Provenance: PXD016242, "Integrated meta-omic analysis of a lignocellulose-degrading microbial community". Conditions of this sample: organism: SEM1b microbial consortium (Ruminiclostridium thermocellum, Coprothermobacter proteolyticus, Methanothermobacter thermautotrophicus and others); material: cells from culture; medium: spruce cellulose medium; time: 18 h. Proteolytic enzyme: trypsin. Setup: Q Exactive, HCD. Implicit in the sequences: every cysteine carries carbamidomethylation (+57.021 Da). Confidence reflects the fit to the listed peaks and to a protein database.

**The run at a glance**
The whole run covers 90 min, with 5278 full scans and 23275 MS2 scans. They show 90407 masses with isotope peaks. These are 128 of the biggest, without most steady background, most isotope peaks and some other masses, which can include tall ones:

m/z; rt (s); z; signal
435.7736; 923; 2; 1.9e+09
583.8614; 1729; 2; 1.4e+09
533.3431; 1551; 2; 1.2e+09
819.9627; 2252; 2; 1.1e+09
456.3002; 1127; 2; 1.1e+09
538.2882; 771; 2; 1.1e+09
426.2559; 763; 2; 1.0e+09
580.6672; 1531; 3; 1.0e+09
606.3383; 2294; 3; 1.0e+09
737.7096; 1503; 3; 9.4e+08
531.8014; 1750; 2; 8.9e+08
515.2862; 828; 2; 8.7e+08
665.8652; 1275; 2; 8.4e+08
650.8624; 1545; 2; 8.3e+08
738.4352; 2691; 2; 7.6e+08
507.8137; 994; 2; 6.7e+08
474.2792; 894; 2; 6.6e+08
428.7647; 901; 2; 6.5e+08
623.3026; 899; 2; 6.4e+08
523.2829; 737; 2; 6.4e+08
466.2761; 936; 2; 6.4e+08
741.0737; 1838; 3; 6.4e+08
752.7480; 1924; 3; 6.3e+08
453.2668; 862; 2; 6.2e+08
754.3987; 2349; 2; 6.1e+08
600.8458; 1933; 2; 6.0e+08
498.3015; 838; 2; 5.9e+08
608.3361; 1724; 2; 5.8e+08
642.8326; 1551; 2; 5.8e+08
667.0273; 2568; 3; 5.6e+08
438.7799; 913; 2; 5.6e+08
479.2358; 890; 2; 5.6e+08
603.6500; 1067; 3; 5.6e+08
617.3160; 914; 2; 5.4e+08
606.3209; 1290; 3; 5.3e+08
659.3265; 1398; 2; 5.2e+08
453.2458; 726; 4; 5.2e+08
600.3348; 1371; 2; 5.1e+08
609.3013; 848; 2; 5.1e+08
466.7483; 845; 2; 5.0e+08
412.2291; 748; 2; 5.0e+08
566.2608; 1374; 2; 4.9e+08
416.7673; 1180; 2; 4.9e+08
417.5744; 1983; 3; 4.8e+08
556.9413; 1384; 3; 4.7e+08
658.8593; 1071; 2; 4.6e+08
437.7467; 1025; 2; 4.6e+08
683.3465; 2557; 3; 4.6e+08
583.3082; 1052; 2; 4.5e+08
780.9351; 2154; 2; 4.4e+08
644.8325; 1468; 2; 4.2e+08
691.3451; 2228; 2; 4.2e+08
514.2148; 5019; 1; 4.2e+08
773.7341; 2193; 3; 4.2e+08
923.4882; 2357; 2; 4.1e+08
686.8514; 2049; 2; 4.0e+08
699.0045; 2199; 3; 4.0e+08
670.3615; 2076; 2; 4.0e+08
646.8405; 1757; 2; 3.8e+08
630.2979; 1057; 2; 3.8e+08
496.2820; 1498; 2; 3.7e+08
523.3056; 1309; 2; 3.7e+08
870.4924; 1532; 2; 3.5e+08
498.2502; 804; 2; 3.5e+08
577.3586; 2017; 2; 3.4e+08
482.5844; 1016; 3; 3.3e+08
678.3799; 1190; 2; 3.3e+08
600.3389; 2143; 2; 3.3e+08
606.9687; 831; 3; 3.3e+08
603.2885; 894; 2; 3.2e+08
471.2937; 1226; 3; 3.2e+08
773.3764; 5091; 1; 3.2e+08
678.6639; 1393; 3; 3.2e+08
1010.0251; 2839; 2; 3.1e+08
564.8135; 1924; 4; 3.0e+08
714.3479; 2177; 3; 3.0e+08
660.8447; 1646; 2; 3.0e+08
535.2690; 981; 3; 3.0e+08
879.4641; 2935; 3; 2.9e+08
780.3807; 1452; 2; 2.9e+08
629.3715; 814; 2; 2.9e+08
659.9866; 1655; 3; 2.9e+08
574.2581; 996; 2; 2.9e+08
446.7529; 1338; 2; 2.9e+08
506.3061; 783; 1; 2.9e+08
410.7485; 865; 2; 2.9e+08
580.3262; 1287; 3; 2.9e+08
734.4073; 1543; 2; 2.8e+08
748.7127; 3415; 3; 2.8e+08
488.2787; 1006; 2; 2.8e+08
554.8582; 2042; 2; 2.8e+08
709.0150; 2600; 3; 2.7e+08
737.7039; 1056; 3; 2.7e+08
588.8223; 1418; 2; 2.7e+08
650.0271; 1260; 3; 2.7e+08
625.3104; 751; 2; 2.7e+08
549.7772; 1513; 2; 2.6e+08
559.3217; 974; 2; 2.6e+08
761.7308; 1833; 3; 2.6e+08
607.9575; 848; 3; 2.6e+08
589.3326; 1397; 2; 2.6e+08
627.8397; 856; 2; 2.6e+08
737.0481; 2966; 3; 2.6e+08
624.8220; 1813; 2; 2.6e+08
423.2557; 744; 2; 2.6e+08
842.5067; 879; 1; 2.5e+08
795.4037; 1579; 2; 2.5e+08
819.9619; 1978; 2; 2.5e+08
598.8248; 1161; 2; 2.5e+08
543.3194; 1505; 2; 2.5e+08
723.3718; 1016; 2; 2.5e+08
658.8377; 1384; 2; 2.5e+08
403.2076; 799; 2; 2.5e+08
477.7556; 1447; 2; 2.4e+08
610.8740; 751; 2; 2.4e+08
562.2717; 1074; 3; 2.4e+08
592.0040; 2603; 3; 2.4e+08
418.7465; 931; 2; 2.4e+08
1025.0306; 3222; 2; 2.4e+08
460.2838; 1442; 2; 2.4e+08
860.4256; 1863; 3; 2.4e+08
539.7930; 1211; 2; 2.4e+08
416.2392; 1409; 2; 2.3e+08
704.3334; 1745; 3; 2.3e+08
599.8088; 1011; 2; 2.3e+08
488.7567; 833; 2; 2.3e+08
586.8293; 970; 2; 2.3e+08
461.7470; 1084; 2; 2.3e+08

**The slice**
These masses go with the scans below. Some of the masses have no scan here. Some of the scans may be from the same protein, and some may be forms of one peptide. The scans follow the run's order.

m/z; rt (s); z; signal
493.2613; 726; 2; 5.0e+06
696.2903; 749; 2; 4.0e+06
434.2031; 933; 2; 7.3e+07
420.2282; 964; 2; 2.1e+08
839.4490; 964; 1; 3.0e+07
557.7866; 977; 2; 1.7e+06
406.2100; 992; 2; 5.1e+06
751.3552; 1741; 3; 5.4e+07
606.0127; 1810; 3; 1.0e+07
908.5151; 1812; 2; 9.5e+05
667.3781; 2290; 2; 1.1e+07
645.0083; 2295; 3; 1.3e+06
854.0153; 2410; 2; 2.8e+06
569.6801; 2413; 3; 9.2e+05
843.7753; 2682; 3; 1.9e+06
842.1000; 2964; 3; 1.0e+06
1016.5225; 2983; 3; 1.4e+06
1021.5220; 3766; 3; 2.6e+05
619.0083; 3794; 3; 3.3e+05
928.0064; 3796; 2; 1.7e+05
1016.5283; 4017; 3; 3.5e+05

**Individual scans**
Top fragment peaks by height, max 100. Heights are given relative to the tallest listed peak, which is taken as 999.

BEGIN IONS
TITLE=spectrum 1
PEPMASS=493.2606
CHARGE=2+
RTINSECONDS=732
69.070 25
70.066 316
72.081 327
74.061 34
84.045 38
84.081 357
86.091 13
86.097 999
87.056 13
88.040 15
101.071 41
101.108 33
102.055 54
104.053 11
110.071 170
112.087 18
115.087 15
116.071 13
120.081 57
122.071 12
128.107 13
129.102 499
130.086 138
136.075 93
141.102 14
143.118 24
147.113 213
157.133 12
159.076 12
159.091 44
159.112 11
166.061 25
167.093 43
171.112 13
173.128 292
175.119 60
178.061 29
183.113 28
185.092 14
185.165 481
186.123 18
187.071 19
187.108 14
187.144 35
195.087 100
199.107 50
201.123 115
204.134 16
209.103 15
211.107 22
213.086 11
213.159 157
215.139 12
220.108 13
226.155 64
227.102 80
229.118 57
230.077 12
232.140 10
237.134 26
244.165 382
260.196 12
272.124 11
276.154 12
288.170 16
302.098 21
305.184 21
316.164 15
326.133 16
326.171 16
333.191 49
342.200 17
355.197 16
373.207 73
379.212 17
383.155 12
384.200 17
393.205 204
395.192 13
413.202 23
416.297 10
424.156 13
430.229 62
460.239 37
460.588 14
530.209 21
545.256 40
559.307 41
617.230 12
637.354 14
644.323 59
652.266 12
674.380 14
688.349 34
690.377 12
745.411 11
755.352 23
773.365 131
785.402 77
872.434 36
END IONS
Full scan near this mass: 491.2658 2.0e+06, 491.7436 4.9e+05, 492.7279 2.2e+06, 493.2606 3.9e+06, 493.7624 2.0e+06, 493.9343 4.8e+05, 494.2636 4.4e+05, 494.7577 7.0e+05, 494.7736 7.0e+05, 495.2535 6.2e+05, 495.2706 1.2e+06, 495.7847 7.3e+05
Best match: IVEVDGEPK
Probability: 90%
Alternatives: -
From: nicotinate phosphoribosyltransferase (pncB, B5Y9D9, Coprothermobacter proteolyticus)
Fragment matches: {"y1": 147.11, "y2": 244.17, "y3": 373.21, "y4": 430.23, "y5": 545.26, "y6": 644.32, "y7": 773.37, "y8": 872.43, "b2": 213.16, "b3": 342.20, "y1-H2O": 129.10, "y1-NH3": 130.09, "y2-H2O": 226.16, "y3-H2O": 355.20, "y4-NH3": 413.20, "y7-H2O": 755.35, "a2": 185.17, "GE-CO internal": 159.08, "GE internal": 187.07, "EP-CO internal": 199.11, "VE-CO internal": 201.12, "VE-H2O internal": 211.11, "EP internal": 227.10, "VE internal": 229.12, "VDG internal": 272.12, "DGE internal": 302.10, "immonium P": 70.07, "immonium V": 72.08, "immonium E-H2O": 84.05, "immonium K-NH3": 84.08, "immonium L/I": 86.10, "immonium D": 88.04, "immonium K": 101.11, "immonium E": 102.06}

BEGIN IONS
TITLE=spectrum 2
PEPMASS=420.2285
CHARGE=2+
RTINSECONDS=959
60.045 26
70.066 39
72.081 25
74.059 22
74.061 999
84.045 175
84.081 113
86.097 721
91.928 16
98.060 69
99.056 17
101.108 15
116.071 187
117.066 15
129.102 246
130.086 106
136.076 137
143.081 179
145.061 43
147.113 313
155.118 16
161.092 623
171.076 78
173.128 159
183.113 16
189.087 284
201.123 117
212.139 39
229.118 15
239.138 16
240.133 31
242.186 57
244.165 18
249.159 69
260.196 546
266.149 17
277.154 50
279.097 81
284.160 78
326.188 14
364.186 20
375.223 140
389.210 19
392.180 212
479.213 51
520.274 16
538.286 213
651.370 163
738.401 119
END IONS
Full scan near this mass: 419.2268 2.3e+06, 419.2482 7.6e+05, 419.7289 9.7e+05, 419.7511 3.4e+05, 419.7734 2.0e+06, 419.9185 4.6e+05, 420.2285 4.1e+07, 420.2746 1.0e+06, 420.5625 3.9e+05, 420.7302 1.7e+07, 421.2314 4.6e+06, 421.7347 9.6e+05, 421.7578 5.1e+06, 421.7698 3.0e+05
Best match: STLYDIK
Probability: 98%
Alternatives: -
From: Uncharacterized protein (Cthe_1552, A3DFP9, Acetivibrio thermocellus)
Fragment matches: {"y1": 147.11, "y2": 260.20, "y3": 375.22, "y4": 538.29, "y5": 651.37, "y5²⁺": 326.19, "b2": 189.09, "y1-H2O": 129.10, "y1-NH3": 130.09, "y2-H2O": 242.19, "y4-H2O": 520.27, "b2-H2O": 171.08, "b3-H2O": 284.16, "a1": 60.05, "a2": 161.09, "DI-CO internal": 201.12, "DI internal": 229.12, "LY-CO internal": 249.16, "LY internal": 277.15, "YD internal": 279.10, "LYD internal": 392.18, "immonium T": 74.06, "immonium K-NH3": 84.08, "immonium L/I": 86.10, "immonium K": 101.11, "immonium Y": 136.08}

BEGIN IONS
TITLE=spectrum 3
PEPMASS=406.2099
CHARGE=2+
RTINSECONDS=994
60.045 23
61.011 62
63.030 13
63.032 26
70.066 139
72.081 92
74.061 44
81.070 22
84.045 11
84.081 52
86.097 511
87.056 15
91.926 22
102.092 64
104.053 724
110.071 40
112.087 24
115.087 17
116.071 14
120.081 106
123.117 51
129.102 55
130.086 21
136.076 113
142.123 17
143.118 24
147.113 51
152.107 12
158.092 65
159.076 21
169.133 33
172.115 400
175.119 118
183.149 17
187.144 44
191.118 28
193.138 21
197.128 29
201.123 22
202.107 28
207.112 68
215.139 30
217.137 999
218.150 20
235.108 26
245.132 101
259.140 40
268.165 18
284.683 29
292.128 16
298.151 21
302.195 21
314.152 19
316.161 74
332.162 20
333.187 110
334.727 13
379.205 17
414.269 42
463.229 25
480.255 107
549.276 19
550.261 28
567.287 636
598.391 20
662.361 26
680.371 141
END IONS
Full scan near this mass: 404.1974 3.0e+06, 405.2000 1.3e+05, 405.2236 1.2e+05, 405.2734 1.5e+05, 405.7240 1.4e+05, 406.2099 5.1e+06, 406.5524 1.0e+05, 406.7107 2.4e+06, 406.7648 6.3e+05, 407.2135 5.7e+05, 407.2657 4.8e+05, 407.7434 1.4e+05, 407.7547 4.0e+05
Best match: MLSFGTR
Probability: 99%
Alternatives: -
From: nicotinate phosphoribosyltransferase (pncB, B5Y9D9, Coprothermobacter proteolyticus)
Fragment matches: {"y1": 175.12, "y3": 333.19, "y4": 480.26, "y5": 567.29, "y6": 680.37, "b2": 245.13, "b3": 332.16, "y1-NH3": 158.09, "y2-NH3": 259.14, "y3-NH3": 316.16, "y4-NH3": 463.23, "y5-H2O": 549.28, "y5-NH3": 550.26, "y6-H2O": 662.36, "b3-H2O": 314.15, "a2": 217.14, "GT internal": 159.08, "LS internal": 201.12, "SF-CO internal": 207.11, "SF internal": 235.11, "SFG internal": 292.13, "immonium S": 60.05, "immonium T": 74.06, "immonium L/I": 86.10, "immonium M": 104.05, "immonium R-NH3": 112.09, "immonium F": 120.08}

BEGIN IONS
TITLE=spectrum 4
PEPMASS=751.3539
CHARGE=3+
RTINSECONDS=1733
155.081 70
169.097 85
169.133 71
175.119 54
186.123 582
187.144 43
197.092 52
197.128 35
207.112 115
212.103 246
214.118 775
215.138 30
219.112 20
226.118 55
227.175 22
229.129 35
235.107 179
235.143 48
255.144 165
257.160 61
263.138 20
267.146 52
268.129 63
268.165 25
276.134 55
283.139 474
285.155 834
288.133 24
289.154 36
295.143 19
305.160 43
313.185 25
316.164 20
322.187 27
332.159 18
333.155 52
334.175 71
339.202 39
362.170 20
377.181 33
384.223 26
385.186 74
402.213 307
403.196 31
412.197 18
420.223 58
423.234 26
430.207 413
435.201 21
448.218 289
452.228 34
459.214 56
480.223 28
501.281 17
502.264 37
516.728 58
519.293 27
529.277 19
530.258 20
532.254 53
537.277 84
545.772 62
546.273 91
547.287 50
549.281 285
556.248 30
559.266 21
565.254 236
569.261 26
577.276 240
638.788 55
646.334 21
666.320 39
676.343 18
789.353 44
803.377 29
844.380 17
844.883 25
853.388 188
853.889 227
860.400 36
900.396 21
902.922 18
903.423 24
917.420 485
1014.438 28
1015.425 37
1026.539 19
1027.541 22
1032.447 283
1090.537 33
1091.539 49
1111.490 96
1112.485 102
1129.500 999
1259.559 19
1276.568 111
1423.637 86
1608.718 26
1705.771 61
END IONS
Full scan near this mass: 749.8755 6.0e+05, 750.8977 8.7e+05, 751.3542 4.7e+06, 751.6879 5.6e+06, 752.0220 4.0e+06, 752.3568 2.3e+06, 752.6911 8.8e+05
Best match: no reliable match

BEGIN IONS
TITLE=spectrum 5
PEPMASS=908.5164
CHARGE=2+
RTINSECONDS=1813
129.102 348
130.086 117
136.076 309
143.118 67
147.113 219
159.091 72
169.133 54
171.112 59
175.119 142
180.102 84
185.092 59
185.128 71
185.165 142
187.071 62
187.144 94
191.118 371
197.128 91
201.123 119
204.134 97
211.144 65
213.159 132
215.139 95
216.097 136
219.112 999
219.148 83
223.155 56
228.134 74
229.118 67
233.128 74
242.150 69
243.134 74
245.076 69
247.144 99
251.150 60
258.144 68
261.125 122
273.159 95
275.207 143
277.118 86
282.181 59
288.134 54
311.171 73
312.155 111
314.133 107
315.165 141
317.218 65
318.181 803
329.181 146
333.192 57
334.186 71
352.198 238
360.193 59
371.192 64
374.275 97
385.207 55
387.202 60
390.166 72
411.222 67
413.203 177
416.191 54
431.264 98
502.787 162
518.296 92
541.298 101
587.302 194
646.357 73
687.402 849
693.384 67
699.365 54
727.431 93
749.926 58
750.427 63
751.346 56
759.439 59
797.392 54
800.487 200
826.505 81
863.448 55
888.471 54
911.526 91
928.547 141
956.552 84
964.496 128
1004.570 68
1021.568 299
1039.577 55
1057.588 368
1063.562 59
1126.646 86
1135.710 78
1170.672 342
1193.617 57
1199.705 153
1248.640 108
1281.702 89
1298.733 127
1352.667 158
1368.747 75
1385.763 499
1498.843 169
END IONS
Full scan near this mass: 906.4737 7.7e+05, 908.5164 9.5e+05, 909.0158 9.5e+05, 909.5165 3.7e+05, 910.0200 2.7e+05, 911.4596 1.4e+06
Best match: AFVLSQLEQLPSEVKK
Probability: 99%
Alternatives: -
From: nicotinate phosphoribosyltransferase (pncB, B5Y9D9, Coprothermobacter proteolyticus)
Fragment matches: {"y1": 147.11, "y2": 275.21, "y3": 374.28, "y6": 687.40, "y7": 800.49, "y8": 928.55, "y9": 1057.59, "y10": 1170.67, "y11": 1298.73, "y12": 1385.76, "y12²⁺": 693.38, "y13": 1498.84, "y13²⁺": 749.93, "b2": 219.11, "b3": 318.18, "b4": 431.26, "b5": 518.30, "b6": 646.36, "b7": 759.44, "y1-H2O": 129.10, "y1-NH3": 130.09, "y8-NH3": 911.53, "y9-H2O": 1039.58, "y11-NH3": 1281.70, "y12-NH3": 1368.75, "a2": 191.12, "PS internal": 185.09, "VL-CO internal": 185.17, "LS internal": 201.12, "LP internal": 211.14, "VL internal": 213.16, "LE-CO internal": 215.14, "SQ internal": 216.10, "FV-CO internal": 219.15, "EV internal": 229.12, "QL internal": 242.15, "LE internal": 243.13, "FV internal": 247.14, "LSQ-H2O internal": 311.17, "PSE internal": 314.13, "LSQ internal": 329.18, "QLE internal": 371.19, "PSEV internal": 413.20, "PSEVK internal": 541.30, "y13²⁺+i": 750.43}

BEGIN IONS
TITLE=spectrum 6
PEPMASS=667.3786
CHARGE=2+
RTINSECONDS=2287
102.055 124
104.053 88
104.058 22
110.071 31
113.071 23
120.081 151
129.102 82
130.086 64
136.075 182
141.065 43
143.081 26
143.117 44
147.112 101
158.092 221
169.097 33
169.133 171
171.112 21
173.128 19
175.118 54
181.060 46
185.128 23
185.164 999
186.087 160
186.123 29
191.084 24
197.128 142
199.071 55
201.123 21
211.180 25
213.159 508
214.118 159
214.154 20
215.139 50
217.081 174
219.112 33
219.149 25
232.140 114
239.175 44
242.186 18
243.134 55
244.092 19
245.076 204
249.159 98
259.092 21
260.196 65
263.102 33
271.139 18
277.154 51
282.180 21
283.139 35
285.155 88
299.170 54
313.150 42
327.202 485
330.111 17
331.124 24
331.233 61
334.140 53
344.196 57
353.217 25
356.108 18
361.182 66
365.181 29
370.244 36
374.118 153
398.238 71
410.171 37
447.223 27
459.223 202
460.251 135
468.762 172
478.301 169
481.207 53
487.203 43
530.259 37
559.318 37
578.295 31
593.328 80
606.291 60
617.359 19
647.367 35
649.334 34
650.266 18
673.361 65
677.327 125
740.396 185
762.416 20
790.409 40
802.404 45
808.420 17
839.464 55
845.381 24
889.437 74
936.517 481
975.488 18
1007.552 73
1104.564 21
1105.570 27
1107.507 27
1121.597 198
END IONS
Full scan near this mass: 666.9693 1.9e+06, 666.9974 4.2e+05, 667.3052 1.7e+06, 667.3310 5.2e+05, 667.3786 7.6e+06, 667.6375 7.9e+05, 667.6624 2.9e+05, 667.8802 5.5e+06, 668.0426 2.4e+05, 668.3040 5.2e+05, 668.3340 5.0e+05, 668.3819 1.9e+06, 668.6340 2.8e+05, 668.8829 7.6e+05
Best match: IVNAPVFDFALK
Probability: 99%
Alternatives: -
From: nicotinate phosphoribosyltransferase (pncB, B5Y9D9, Coprothermobacter proteolyticus)
Fragment matches: {"y1": 147.11, "y2": 260.20, "y3": 331.23, "y4": 478.30, "y5": 593.33, "y6": 740.40, "y7": 839.46, "y8": 936.52, "y8²⁺": 468.76, "y9": 1007.55, "y10": 1121.60, "b2": 213.16, "b3": 327.20, "b4": 398.24, "y1-H2O": 129.10, "y1-NH3": 130.09, "y2-H2O": 242.19, "y8-NH3²⁺": 460.25, "y10-NH3": 1104.56, "a2": 185.16, "a4": 370.24, "NA-CO internal": 158.09, "AP internal": 169.10, "PV-CO internal": 169.13, "AL internal": 185.13, "NA internal": 186.09, "VN-CO internal": 186.12, "PV internal": 197.13, "VN internal": 214.12, "FA internal": 219.11, "FD internal": 263.10, "NAP internal": 283.14, "VNA internal": 285.16, "DFA internal": 334.14, "PVF internal": 344.20, "FDF internal": 410.17, "DFAL internal": 447.22, "PVFD internal": 459.22, "FDFA internal": 481.21, "PVFDF internal": 606.29, "PVFDFA internal": 677.33, "immonium F": 120.08, "y10-NH3+i": 1105.57}
Apparently also in the isolation window: DEEIYLESMSENVVEGR, 3+, precursor 666.97. Ions: y1 175.12, y2 232.14, b2 245.08, y3 361.18, b3 374.12, b4 487.20, y5 559.32, b5 650.27, y6 673.36, y7 802.40, y8 889.44, y10 1107.51

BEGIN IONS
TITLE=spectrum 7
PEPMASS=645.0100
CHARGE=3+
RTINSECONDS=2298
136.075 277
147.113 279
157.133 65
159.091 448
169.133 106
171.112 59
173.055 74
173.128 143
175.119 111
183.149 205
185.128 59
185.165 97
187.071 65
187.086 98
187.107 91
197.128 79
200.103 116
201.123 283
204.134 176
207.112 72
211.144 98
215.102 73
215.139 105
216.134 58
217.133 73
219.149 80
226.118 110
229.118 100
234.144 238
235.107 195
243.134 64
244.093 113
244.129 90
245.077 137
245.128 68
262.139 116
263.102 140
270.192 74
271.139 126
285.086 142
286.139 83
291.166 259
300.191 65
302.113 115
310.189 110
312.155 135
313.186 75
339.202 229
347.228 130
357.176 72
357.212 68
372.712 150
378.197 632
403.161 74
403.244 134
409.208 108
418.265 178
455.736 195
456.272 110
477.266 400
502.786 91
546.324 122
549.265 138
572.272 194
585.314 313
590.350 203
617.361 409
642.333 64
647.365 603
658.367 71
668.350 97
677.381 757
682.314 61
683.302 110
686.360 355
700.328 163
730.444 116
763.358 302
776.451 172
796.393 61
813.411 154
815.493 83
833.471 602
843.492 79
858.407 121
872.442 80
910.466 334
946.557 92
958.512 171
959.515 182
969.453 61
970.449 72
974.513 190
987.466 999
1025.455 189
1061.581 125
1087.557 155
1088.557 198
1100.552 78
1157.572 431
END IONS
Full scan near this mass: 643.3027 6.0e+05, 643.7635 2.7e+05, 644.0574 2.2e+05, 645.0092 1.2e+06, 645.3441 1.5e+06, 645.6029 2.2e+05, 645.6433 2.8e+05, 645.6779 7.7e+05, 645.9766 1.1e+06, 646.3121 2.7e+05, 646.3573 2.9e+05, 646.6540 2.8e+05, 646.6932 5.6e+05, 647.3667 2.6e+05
Best match: RLWETWDLGVSLVSSGK
Probability: 99%
Alternatives: -
From: L-threonine 3-dehydrogenase (COPRO5265_1187, B5Y9P8, Coprothermobacter proteolyticus)
Fragment matches: {"y1": 147.11, "y2": 204.13, "y3": 291.17, "y4": 378.20, "y5": 477.27, "y6": 590.35, "y7": 677.38, "y8": 776.45, "y9": 833.47, "y10": 946.56, "y11": 1061.58, "b2": 270.19, "b3": 456.27, "b4": 585.31, "b5": 686.36, "b6": 872.44, "b7": 987.47, "b8": 1100.55, "b9": 1157.57, "y2-NH3": 187.11, "b5-H2O": 668.35, "b7-H2O": 969.45, "b7-NH3": 970.45, "b14-NH3²⁺": 813.41, "a5": 658.37, "LG internal": 171.11, "SL-CO internal": 173.13, "SL internal": 201.12, "GVS-H2O internal": 226.12, "DL internal": 229.12, "GVS internal": 244.13, "DLG internal": 286.14, "VSL internal": 300.19, "WD internal": 302.11, "LGVS internal": 357.21, "TWD internal": 403.16, "immonium W": 159.09}

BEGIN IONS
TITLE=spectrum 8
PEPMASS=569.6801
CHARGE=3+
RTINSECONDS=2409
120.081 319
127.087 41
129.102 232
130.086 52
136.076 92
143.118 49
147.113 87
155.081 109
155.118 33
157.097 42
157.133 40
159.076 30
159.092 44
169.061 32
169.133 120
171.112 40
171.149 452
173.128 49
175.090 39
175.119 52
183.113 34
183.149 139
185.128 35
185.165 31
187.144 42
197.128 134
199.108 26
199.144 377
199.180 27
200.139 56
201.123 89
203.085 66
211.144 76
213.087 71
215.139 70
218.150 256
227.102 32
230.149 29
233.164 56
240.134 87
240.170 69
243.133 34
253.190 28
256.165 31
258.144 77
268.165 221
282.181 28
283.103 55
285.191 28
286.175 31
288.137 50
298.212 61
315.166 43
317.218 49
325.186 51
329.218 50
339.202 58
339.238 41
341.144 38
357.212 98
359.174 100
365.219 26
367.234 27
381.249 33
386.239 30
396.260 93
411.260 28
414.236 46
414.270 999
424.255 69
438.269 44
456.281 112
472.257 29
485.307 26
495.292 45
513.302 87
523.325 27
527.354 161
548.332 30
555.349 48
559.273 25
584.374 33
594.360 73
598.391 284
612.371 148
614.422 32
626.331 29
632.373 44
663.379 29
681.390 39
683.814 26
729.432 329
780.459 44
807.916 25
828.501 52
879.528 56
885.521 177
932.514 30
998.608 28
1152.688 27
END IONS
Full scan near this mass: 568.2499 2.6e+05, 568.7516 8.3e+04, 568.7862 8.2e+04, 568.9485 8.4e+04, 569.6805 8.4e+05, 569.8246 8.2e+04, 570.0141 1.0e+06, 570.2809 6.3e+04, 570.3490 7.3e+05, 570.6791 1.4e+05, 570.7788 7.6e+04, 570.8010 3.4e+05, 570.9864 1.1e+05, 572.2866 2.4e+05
Best match: VVVTGVGPIGVMAIPVAK
Probability: 99%
Alternatives: -
From: L-threonine 3-dehydrogenase (COPRO5265_1187, B5Y9P8, Coprothermobacter proteolyticus)
Fragment matches: {"y1": 147.11, "y2": 218.15, "y3": 317.22, "y4": 414.27, "y5": 527.35, "y6": 598.39, "y7": 729.43, "y7²⁺": 365.22, "y8": 828.50, "y9": 885.52, "y10": 998.61, "y11²⁺": 548.33, "y12": 1152.69, "b2": 199.14, "b3": 298.21, "b5": 456.28, "b6": 555.35, "b7": 612.37, "b10": 879.53, "y1-H2O": 129.10, "y1-NH3": 130.09, "y2-H2O": 200.14, "y2-NH3": 201.12, "y4-H2O": 396.26, "b4-H2O": 381.25, "b5-H2O": 438.27, "b7-H2O": 594.36, "a2": 171.15, "a7": 584.37, "GP-CO internal": 127.09, "IG-CO internal": 143.12, "GP internal": 155.08, "GV internal": 157.10, "AI-CO internal": 157.13, "TG internal": 159.08, "PV-CO internal": 169.13, "IG internal": 171.11, "MA-CO internal": 175.09, "PI-CO internal": 183.15, "AI internal": 185.13, "PV internal": 197.13, "MA internal": 203.09, "PI internal": 211.14, "VTG-H2O internal": 240.13, "VTG internal": 258.14, "GPI internal": 268.17, "AIP internal": 282.18, "GVM internal": 288.14, "TGVG internal": 315.17, "GPIG internal": 325.19, "VVTG internal": 357.21, "GVMA internal": 359.17, "VGPI internal": 367.23}

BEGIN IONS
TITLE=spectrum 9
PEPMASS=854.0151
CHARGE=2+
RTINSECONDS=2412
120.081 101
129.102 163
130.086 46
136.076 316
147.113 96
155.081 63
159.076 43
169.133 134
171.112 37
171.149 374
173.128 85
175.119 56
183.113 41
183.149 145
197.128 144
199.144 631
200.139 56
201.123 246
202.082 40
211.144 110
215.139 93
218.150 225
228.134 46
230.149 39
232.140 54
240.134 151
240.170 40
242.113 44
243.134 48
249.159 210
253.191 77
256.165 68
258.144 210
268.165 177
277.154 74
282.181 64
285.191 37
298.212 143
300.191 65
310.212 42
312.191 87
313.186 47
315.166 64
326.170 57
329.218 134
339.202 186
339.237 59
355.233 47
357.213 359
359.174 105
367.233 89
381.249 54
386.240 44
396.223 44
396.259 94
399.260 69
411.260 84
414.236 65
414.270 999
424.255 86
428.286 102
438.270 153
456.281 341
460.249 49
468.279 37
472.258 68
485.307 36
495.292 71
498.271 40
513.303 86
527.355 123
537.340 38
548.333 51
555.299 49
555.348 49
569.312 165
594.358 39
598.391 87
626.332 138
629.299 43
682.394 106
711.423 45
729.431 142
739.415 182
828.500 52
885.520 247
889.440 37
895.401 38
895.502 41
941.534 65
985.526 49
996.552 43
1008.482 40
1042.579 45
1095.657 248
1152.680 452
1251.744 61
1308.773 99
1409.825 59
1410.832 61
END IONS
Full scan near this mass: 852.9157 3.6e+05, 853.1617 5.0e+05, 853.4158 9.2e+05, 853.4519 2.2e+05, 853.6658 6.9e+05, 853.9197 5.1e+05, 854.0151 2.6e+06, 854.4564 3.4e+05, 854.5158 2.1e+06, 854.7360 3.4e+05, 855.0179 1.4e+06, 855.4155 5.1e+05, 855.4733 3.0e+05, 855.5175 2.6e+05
Same neutral mass as scan 8, in a different charge state and at about the same time. Shared peaks include scan 8's y4, y5, y6, y7, y8, y9, y11²⁺ and y12.
Best match: VVVTGVGPIGVMAIPVAK
Probability: 99%
Alternatives: -
From: L-threonine 3-dehydrogenase (COPRO5265_1187, B5Y9P8, Coprothermobacter proteolyticus)
Fragment matches: {"y1": 147.11, "y2": 218.15, "y4": 414.27, "y5": 527.36, "y6": 598.39, "y7": 729.43, "y8": 828.50, "y9": 885.52, "y11": 1095.66, "y11²⁺": 548.33, "y12": 1152.68, "y13": 1251.74, "y14": 1308.77, "y15": 1409.83, "b2": 199.14, "b3": 298.21, "b4": 399.26, "b5": 456.28, "b6": 555.35, "y1-H2O": 129.10, "y1-NH3": 130.09, "y2-H2O": 200.14, "y2-NH3": 201.12, "y3-NH3": 300.19, "y4-H2O": 396.26, "b4-H2O": 381.25, "b5-H2O": 438.27, "b6-H2O": 537.34, "b7-H2O": 594.36, "a2": 171.15, "a5": 428.29, "GP internal": 155.08, "TG internal": 159.08, "PV-CO internal": 169.13, "IG internal": 171.11, "PI-CO internal": 183.15, "PV internal": 197.13, "PI internal": 211.14, "VTG-H2O internal": 240.13, "VTG internal": 258.14, "GPI internal": 268.17, "AIP internal": 282.18, "IPV internal": 310.21, "TGVG internal": 315.17, "VVTG internal": 357.21, "GVMA internal": 359.17, "VGPI internal": 367.23, "PIGVM internal": 498.27, "PIGVMA internal": 569.31, "y15+i": 1410.83}

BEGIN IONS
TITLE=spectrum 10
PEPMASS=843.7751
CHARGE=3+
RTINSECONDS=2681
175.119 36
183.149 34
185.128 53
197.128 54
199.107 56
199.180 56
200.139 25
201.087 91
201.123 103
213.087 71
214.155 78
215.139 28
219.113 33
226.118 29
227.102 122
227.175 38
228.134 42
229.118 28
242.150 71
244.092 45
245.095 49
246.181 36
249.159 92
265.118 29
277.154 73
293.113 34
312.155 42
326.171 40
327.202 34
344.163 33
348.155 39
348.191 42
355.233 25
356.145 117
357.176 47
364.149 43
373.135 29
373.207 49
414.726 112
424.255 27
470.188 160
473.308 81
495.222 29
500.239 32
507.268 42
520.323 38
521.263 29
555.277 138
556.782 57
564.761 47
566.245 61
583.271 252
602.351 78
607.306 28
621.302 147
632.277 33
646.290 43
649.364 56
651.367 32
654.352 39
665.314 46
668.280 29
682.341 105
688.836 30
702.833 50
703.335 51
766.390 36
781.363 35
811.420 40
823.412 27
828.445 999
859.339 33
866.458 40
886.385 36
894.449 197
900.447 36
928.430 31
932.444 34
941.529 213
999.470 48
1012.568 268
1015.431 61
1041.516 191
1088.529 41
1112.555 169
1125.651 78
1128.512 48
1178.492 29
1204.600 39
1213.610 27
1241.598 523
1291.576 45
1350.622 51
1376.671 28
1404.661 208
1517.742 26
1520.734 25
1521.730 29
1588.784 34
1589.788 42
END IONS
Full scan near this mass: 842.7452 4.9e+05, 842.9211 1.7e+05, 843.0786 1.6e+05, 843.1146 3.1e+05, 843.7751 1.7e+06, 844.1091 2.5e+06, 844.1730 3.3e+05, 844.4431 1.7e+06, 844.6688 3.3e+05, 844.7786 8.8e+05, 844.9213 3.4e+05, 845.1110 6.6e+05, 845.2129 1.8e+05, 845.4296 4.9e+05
Best match: IIGVHMDGAFAEYIAIPEENLVK
Probability: 99%
Alternatives: -
From: L-threonine 3-dehydrogenase (COPRO5265_1187, B5Y9P8, Coprothermobacter proteolyticus)
Fragment matches: {"y2": 246.18, "y4": 473.31, "y5": 602.35, "y7": 828.45, "y7²⁺": 414.73, "y8": 941.53, "y9": 1012.57, "y10": 1125.65, "b2": 227.18, "b5": 520.32, "b6": 651.37, "b7": 766.39, "b8": 823.41, "b9": 894.45, "b10": 1041.52, "b10²⁺": 521.26, "b11": 1112.56, "b11²⁺": 556.78, "b12": 1241.60, "b12²⁺": 621.30, "b13": 1404.66, "b13²⁺": 702.83, "b14": 1517.74, "b15": 1588.78, "y7-NH3": 811.42, "a2": 199.18, "a9": 866.46, "a12": 1213.61, "a13": 1376.67, "IA internal": 185.13, "PE-CO internal": 199.11, "NL-CO internal": 200.14, "AE internal": 201.09, "AF internal": 219.11, "PE internal": 227.10, "NL internal": 228.13, "EN internal": 244.09, "YI-CO internal": 249.16, "EY-CO internal": 265.12, "YI internal": 277.15, "EY internal": 293.11, "NLV internal": 327.20, "FAE internal": 348.16, "YIA internal": 348.19, "PEE internal": 356.15, "ENL internal": 357.18, "AEY internal": 364.15, "EEN internal": 373.14, "PEEN internal": 470.19, "PEENL internal": 583.27, "PEENLV internal": 682.34, "b13²⁺+i": 703.34, "b15+i": 1589.79}

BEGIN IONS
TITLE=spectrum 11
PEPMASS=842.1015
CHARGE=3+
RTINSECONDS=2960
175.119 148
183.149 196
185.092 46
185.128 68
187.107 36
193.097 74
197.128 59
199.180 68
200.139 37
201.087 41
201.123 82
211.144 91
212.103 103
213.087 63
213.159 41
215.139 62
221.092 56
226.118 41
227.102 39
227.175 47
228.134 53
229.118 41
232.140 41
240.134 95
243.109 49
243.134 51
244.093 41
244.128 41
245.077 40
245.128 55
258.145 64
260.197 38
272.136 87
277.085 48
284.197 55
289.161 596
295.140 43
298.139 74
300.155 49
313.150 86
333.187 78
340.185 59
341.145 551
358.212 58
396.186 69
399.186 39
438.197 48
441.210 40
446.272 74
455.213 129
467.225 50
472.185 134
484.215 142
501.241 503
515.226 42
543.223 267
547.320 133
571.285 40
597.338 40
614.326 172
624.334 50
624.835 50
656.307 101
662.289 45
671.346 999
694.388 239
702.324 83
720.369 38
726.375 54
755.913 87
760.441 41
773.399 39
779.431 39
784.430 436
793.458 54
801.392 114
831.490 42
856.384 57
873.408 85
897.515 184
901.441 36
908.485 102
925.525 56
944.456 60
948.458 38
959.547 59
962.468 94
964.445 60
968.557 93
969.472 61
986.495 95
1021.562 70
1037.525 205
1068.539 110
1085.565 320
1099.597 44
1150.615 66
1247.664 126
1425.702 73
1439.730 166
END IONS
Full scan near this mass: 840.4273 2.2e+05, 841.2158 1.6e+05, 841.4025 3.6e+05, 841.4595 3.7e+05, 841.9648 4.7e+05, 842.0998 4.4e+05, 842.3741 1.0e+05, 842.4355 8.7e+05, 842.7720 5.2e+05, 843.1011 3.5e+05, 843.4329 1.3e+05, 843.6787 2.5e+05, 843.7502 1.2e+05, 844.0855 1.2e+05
Best match: ALN(+0.98)QGLEMIIPGGEMAILGLPDNR selected as M+1
Probability: 45%
Alternatives: ALNQGLEMIIPGGEMAILGLPDNR selected as M+2 (40%)
From: L-threonine 3-dehydrogenase (COPRO5265_1187, B5Y9P8, Coprothermobacter proteolyticus)
Fragment matches (first sequence): {"y1": 175.12, "y2": 289.16, "y4": 501.24, "y5": 614.33, "y6": 671.35, "y7": 784.43, "y8": 897.52, "y9": 968.56, "y10": 1099.60, "y14": 1439.73, "y14²⁺": 720.37, "b2": 185.13, "b3": 300.16, "y2-NH3": 272.14, "y4-NH3": 484.22, "b5-H2O": 467.23, "PGG internal": 212.10, "GGE internal": 244.09, "ILG internal": 284.20, "PGGE internal": 341.15, "PGGEM internal": 472.19, "PGGEMA internal": 543.22}

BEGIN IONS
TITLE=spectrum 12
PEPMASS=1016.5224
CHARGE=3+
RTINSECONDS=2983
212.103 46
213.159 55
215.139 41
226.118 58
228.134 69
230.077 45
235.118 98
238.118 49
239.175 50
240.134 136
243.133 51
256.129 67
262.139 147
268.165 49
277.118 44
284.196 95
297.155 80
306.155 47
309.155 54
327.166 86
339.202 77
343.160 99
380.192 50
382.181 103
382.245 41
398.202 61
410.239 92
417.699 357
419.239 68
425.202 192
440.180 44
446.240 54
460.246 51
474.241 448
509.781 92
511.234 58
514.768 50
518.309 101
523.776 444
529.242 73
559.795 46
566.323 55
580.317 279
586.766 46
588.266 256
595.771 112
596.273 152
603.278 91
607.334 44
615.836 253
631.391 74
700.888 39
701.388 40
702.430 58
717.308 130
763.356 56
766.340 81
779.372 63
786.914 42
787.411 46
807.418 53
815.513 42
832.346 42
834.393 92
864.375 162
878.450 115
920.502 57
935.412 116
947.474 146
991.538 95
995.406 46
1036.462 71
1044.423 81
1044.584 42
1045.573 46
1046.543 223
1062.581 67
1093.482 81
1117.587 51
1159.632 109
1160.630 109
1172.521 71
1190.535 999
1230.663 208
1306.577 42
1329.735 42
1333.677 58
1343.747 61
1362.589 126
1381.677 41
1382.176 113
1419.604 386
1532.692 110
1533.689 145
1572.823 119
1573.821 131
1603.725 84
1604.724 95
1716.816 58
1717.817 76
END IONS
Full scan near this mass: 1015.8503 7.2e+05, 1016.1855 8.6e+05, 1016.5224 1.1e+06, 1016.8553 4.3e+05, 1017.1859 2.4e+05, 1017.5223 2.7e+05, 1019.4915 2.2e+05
Best match: LGIPAAGTMPHALVLALGGDPGTAFEYYDK selected as M+2
Probability: 99%
Alternatives: -
From: nicotinate phosphoribosyltransferase (pncB, B5Y9D9, Coprothermobacter proteolyticus)
Fragment matches: {"y2": 262.14, "y3": 425.20, "y4": 588.27, "y5": 717.31, "y6": 864.38, "y7": 935.41, "y8": 1036.46, "y9": 1093.48, "y10": 1190.54, "y10²⁺": 595.77, "y12": 1362.59, "y13": 1419.60, "y14": 1532.69, "y15": 1603.73, "y16": 1716.82, "y27²⁺": 1381.68, "b3": 284.20, "b11": 1046.54, "b11²⁺": 523.78, "b12": 1117.59, "b13": 1230.66, "b13²⁺": 615.84, "b14": 1329.74, "y10-H2O": 1172.52, "y10-H2O²⁺": 586.77, "b11-H2O²⁺": 514.77, "LV internal": 213.16, "LGG internal": 228.13, "GGD internal": 230.08, "PH internal": 235.12, "PGT-H2O internal": 238.12, "PAA internal": 240.13, "PGT internal": 256.13, "GIP internal": 268.17, "FE internal": 277.12, "PAAG internal": 297.16, "PHA internal": 306.16, "PGTA internal": 327.17, "GIPA internal": 339.20, "LGGD internal": 343.16, "PAAGT internal": 398.20, "PHAL internal": 419.24, "FEY internal": 440.18, "PHALV internal": 518.31, "PAAGTM internal": 529.24, "PGTAFE internal": 603.28, "PHALVL internal": 631.39, "y10²⁺+i": 596.27, "y27²⁺+i": 1382.18, "y14+i": 1533.69, "y15+i": 1604.72, "y16+i": 1717.82}

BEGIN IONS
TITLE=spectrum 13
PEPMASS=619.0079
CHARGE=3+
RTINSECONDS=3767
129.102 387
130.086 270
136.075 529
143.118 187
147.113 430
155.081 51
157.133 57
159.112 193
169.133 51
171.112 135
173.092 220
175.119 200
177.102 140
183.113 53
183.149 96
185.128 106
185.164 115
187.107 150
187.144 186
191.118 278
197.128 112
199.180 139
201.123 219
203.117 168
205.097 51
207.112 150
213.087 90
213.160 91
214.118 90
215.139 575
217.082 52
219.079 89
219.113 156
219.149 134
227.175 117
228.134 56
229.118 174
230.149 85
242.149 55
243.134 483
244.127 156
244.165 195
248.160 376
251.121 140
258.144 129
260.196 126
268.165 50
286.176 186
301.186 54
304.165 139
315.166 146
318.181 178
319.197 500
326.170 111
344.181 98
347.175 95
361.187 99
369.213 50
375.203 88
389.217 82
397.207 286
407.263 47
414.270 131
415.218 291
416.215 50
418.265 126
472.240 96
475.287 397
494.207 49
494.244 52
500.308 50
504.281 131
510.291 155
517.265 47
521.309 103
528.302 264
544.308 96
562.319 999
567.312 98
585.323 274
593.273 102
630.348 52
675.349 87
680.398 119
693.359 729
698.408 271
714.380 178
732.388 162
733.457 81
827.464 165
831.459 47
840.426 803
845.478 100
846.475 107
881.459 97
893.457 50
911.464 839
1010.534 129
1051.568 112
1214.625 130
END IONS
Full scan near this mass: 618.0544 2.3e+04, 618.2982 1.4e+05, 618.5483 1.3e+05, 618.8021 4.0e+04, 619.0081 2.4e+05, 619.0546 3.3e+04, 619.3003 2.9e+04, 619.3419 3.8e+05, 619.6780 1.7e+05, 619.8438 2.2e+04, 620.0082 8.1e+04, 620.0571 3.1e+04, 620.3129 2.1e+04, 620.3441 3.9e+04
Best match: LETAIIGFVAFMSGVATK
Probability: 99%
Alternatives: -
From: nicotinate phosphoribosyltransferase (pncB, B5Y9D9, Coprothermobacter proteolyticus)
Fragment matches: {"y1": 147.11, "y2": 248.16, "y3": 319.20, "y4": 418.27, "y5": 475.29, "y6": 562.32, "y7": 693.36, "y8": 840.43, "y9": 911.46, "y10": 1010.53, "y12": 1214.63, "b2": 243.13, "b3": 344.18, "b4": 415.22, "b5": 528.30, "b7": 698.41, "b8": 845.48, "y1-H2O": 129.10, "y1-NH3": 130.09, "y2-H2O": 230.15, "y3-H2O": 301.19, "y4-NH3²⁺": 201.12, "y6-H2O": 544.31, "y7-H2O": 675.35, "y9-H2O": 893.46, "b3-H2O": 326.17, "b4-H2O": 397.21, "b5-H2O": 510.29, "b7-H2O": 680.40, "b8-H2O": 827.46, "a2": 215.14, "a5": 500.31, "IG-CO internal": 143.12, "TA-H2O internal": 155.08, "AI-CO internal": 157.13, "IG internal": 171.11, "TA internal": 173.09, "GF-CO internal": 177.10, "AI internal": 185.13, "AF-CO internal": 191.12, "II-CO internal": 199.18, "GF internal": 205.10, "MS internal": 219.08, "AF internal": 219.11, "II internal": 227.18, "GVA internal": 228.13, "SGV internal": 244.13, "TAI-H2O internal": 268.17, "TAI internal": 286.18, "GFV internal": 304.17, "SGVA internal": 315.17, "IGF internal": 318.18, "GFVA internal": 375.20, "b8+i": 846.48}

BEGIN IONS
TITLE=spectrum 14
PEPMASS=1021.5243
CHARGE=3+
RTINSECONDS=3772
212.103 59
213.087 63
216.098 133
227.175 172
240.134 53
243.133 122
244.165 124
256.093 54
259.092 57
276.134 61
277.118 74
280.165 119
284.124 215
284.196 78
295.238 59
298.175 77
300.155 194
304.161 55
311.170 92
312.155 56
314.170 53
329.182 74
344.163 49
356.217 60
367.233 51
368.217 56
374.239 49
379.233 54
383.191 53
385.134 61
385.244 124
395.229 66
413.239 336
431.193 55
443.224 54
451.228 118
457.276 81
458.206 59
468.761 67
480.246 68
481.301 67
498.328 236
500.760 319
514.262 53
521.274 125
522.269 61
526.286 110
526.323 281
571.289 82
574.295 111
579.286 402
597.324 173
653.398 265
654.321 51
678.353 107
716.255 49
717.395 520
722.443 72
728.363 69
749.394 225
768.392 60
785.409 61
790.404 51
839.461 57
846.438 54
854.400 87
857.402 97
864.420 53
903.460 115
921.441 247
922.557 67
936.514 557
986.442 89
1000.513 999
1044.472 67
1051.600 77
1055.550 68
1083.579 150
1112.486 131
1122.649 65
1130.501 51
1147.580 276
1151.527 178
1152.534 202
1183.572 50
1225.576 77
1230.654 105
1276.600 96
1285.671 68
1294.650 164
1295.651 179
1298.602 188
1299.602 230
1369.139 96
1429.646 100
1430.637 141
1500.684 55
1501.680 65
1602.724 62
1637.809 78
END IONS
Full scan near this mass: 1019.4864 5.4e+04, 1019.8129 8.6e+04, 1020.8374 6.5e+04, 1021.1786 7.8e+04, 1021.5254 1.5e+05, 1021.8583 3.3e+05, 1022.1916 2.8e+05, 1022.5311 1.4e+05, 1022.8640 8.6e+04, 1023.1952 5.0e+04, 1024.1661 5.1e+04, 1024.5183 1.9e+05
Best match: LLEGLPVTVEAMEEGSLFFPGEPVM(+15.99)NIK
Probability: 99%
Alternatives: -
From: nicotinate phosphoribosyltransferase (pncB, B5Y9D9, Coprothermobacter proteolyticus)
Fragment matches: {"y3": 374.24, "y4": 521.27, "y6": 717.40, "y7": 846.44, "y8": 903.46, "y9": 1000.51, "y9²⁺": 500.76, "y10": 1147.58, "y10²⁺": 574.30, "y11": 1294.65, "b2": 227.18, "b3": 356.22, "b4": 413.24, "b5": 526.32, "b7": 722.44, "b9": 922.56, "b10": 1051.60, "b11": 1122.65, "y4-CH4SO": 457.28, "y6-CH4SO": 653.40, "y8-CH4SO": 839.46, "y8-H2O²⁺": 443.22, "y9-CH4SO": 936.51, "y9-CH4SO²⁺": 468.76, "y10-CH4SO": 1083.58, "y11-CH4SO": 1230.65, "b4-H2O": 395.23, "b16-H2O": 1637.81, "a4": 385.24, "a5": 498.33, "PVT-H2O internal": 280.17, "PGE internal": 284.12, "PVT internal": 298.18, "LEG internal": 300.16, "PVM(+15.99) internal": 344.16, "GLPV internal": 367.23, "GEPV internal": 383.19, "VEAM internal": 431.19, "PVM(+15.99)N internal": 458.21, "PGEPV internal": 480.25, "PVTVE internal": 526.29, "PVM(+15.99)NI internal": 571.29, "PVTVEA internal": 597.32, "y11+i": 1295.65}

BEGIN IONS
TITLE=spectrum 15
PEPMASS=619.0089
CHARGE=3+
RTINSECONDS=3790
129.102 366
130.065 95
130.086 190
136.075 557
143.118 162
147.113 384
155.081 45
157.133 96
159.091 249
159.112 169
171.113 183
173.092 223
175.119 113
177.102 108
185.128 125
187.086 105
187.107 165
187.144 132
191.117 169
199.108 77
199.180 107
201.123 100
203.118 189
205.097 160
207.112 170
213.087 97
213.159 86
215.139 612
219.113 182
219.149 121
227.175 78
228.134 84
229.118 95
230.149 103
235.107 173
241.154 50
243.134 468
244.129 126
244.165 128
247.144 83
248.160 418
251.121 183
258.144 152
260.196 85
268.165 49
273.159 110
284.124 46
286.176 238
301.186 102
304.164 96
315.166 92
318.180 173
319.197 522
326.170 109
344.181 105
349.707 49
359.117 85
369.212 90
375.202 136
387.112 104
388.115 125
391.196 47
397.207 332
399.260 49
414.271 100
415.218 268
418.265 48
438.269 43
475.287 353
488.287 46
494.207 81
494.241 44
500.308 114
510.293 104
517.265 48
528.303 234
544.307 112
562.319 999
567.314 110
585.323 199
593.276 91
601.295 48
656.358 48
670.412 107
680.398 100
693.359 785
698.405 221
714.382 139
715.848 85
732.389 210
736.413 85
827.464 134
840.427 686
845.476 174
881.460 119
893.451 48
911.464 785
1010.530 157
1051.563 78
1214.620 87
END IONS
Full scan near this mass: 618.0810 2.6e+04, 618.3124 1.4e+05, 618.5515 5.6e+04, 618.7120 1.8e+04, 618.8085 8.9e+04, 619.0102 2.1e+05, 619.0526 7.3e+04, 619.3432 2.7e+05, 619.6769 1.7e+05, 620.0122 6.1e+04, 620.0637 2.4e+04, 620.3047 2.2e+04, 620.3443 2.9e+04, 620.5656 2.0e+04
Same precursor as scan 13 and at about the same time. Recurring here: that scan's y4, y5, y6, y7, y8, y9, y10 and y12.
Best match: LETAIIGFVAFMSGVATK
Probability: 99%
Alternatives: -
From: nicotinate phosphoribosyltransferase (pncB, B5Y9D9, Coprothermobacter proteolyticus)
Fragment matches: {"y1": 147.11, "y2": 248.16, "y3": 319.20, "y4": 418.27, "y5": 475.29, "y6": 562.32, "y7": 693.36, "y8": 840.43, "y9": 911.46, "y10": 1010.53, "y12": 1214.62, "b2": 243.13, "b3": 344.18, "b4": 415.22, "b5": 528.30, "b7": 698.41, "b8": 845.48, "y1-H2O": 129.10, "y1-NH3": 130.09, "y2-H2O": 230.15, "y3-H2O": 301.19, "y4-NH3²⁺": 201.12, "y6-H2O": 544.31, "y9-H2O": 893.45, "b3-H2O": 326.17, "b4-H2O": 397.21, "b5-H2O": 510.29, "b7-H2O": 680.40, "b8-H2O": 827.46, "a2": 215.14, "a5": 500.31, "a7": 670.41, "IG-CO internal": 143.12, "TA-H2O internal": 155.08, "AI-CO internal": 157.13, "IG internal": 171.11, "TA internal": 173.09, "GF-CO internal": 177.10, "AI internal": 185.13, "AF-CO internal": 191.12, "II-CO internal": 199.18, "GF internal": 205.10, "AF internal": 219.11, "FV-CO internal": 219.15, "II internal": 227.18, "GVA internal": 228.13, "SGV internal": 244.13, "FV internal": 247.14, "TAI-H2O internal": 268.17, "TAI internal": 286.18, "GFV internal": 304.16, "SGVA internal": 315.17, "IGF internal": 318.18, "GFVA internal": 375.20, "TAII internal": 399.26}

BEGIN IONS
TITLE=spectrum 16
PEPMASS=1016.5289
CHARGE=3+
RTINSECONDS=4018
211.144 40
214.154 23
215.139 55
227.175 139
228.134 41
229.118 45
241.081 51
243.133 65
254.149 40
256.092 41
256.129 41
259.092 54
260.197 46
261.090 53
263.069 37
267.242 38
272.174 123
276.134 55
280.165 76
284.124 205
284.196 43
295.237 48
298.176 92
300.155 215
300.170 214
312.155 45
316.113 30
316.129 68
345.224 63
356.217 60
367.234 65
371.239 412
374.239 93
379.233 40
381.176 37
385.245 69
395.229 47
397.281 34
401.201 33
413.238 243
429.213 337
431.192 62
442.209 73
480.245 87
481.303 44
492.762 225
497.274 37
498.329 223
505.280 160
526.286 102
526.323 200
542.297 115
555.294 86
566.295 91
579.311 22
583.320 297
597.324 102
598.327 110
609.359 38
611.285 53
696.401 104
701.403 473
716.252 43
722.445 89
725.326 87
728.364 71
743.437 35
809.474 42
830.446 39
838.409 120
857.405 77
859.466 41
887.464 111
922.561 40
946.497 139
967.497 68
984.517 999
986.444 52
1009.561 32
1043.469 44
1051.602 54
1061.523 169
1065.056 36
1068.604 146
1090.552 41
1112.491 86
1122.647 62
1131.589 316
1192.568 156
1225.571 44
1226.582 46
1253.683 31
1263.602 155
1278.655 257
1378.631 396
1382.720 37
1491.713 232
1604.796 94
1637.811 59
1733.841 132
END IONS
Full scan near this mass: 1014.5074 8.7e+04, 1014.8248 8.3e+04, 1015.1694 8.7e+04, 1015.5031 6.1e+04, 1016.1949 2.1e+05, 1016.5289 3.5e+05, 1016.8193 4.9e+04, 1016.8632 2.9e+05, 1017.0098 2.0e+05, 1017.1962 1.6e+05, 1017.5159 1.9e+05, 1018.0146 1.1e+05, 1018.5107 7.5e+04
Best match: LLEGLPVTVEAMEEGSLFFPGEPVMNIK selected as M+1
Probability: 99%
Alternatives: -
From: nicotinate phosphoribosyltransferase (pncB, B5Y9D9, Coprothermobacter proteolyticus)
Fragment matches: {"y2": 260.20, "y3": 374.24, "y4": 505.28, "y6": 701.40, "y7": 830.45, "y8": 887.46, "y9": 984.52, "y9²⁺": 492.76, "y10": 1131.59, "y10²⁺": 566.30, "y11": 1278.66, "b2": 227.18, "b3": 356.22, "b4": 413.24, "b5": 526.32, "b7": 722.45, "b9": 922.56, "b10": 1051.60, "b11": 1122.65, "b12": 1253.68, "b13": 1382.72, "y9-NH3": 967.50, "b4-H2O": 395.23, "b16-H2O": 1637.81, "a4": 385.25, "a5": 498.33, "PVT-H2O internal": 280.17, "PGE internal": 284.12, "PVT internal": 298.18, "LEG internal": 300.16, "EEG internal": 316.11, "GLPV internal": 367.23, "PGEP internal": 381.18, "TVEA internal": 401.20, "FPGE internal": 431.19, "PVMN internal": 442.21, "PGEPV internal": 480.25, "PVTVE internal": 526.29, "PVMNI internal": 555.29, "PVTVEA internal": 597.32, "PGEPVM internal": 611.29, "PVTVEA internal+i": 598.33}

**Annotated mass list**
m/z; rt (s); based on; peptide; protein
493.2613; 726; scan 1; IVEVDGEPK; pncB
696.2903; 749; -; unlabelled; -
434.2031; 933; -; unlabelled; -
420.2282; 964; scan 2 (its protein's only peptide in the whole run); STLYDIK; Uncharacterized protein (A3DFP9) (rests on one peptide)
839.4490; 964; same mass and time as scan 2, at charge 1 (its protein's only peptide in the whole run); STLYDIK; Uncharacterized protein (A3DFP9) (rests on one peptide)
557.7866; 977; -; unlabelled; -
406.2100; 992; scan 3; MLSFGTR; pncB
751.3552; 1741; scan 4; unlabelled; -
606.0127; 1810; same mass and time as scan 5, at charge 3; AFVLSQLEQLPSEVKK; pncB
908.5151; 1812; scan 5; AFVLSQLEQLPSEVKK; pncB
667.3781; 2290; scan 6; IVNAPVFDFALK; pncB
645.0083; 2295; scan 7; RLWETWDLGVSLVSSGK; L-threonine 3-dehydrogenase (B5Y9P8)
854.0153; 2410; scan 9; VVVTGVGPIGVMAIPVAK; L-threonine 3-dehydrogenase (B5Y9P8)
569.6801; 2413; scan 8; VVVTGVGPIGVMAIPVAK; L-threonine 3-dehydrogenase (B5Y9P8)
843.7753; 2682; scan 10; IIGVHMDGAFAEYIAIPEENLVK; L-threonine 3-dehydrogenase (B5Y9P8)
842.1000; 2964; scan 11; ALN(+0.98)QGLEMIIPGGEMAILGLPDNR selected as M+1 (uncertain); L-threonine 3-dehydrogenase (B5Y9P8)
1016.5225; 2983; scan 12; LGIPAAGTMPHALVLALGGDPGTAFEYYDK selected as M+2; pncB
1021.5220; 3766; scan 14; LLEGLPVTVEAMEEGSLFFPGEPVM(+15.99)NIK; pncB
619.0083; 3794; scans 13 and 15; LETAIIGFVAFMSGVATK; pncB
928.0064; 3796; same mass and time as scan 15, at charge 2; LETAIIGFVAFMSGVATK; pncB
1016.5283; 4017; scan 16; LLEGLPVTVEAMEEGSLFFPGEPVMNIK selected as M+1; pncB

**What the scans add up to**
- Scans 1, 3, 5, 6, 12, 13, 14, 15 and 16: 7 peptides of nicotinate phosphoribosyltransferase (pncB, B5Y9D9, Coprothermobacter proteolyticus). These scans cover residues 66-93, 102-119, 132-138, 169-198, 289-309 and 365-380 of its 395 residues.
- Scans 7, 8, 9, 10 and 11: 4 peptides of L-threonine 3-dehydrogenase (COPRO5265_1187, B5Y9P8, Coprothermobacter proteolyticus). These scans cover residues 112-134, 167-184, 242-265 and 288-304 of its 341 residues.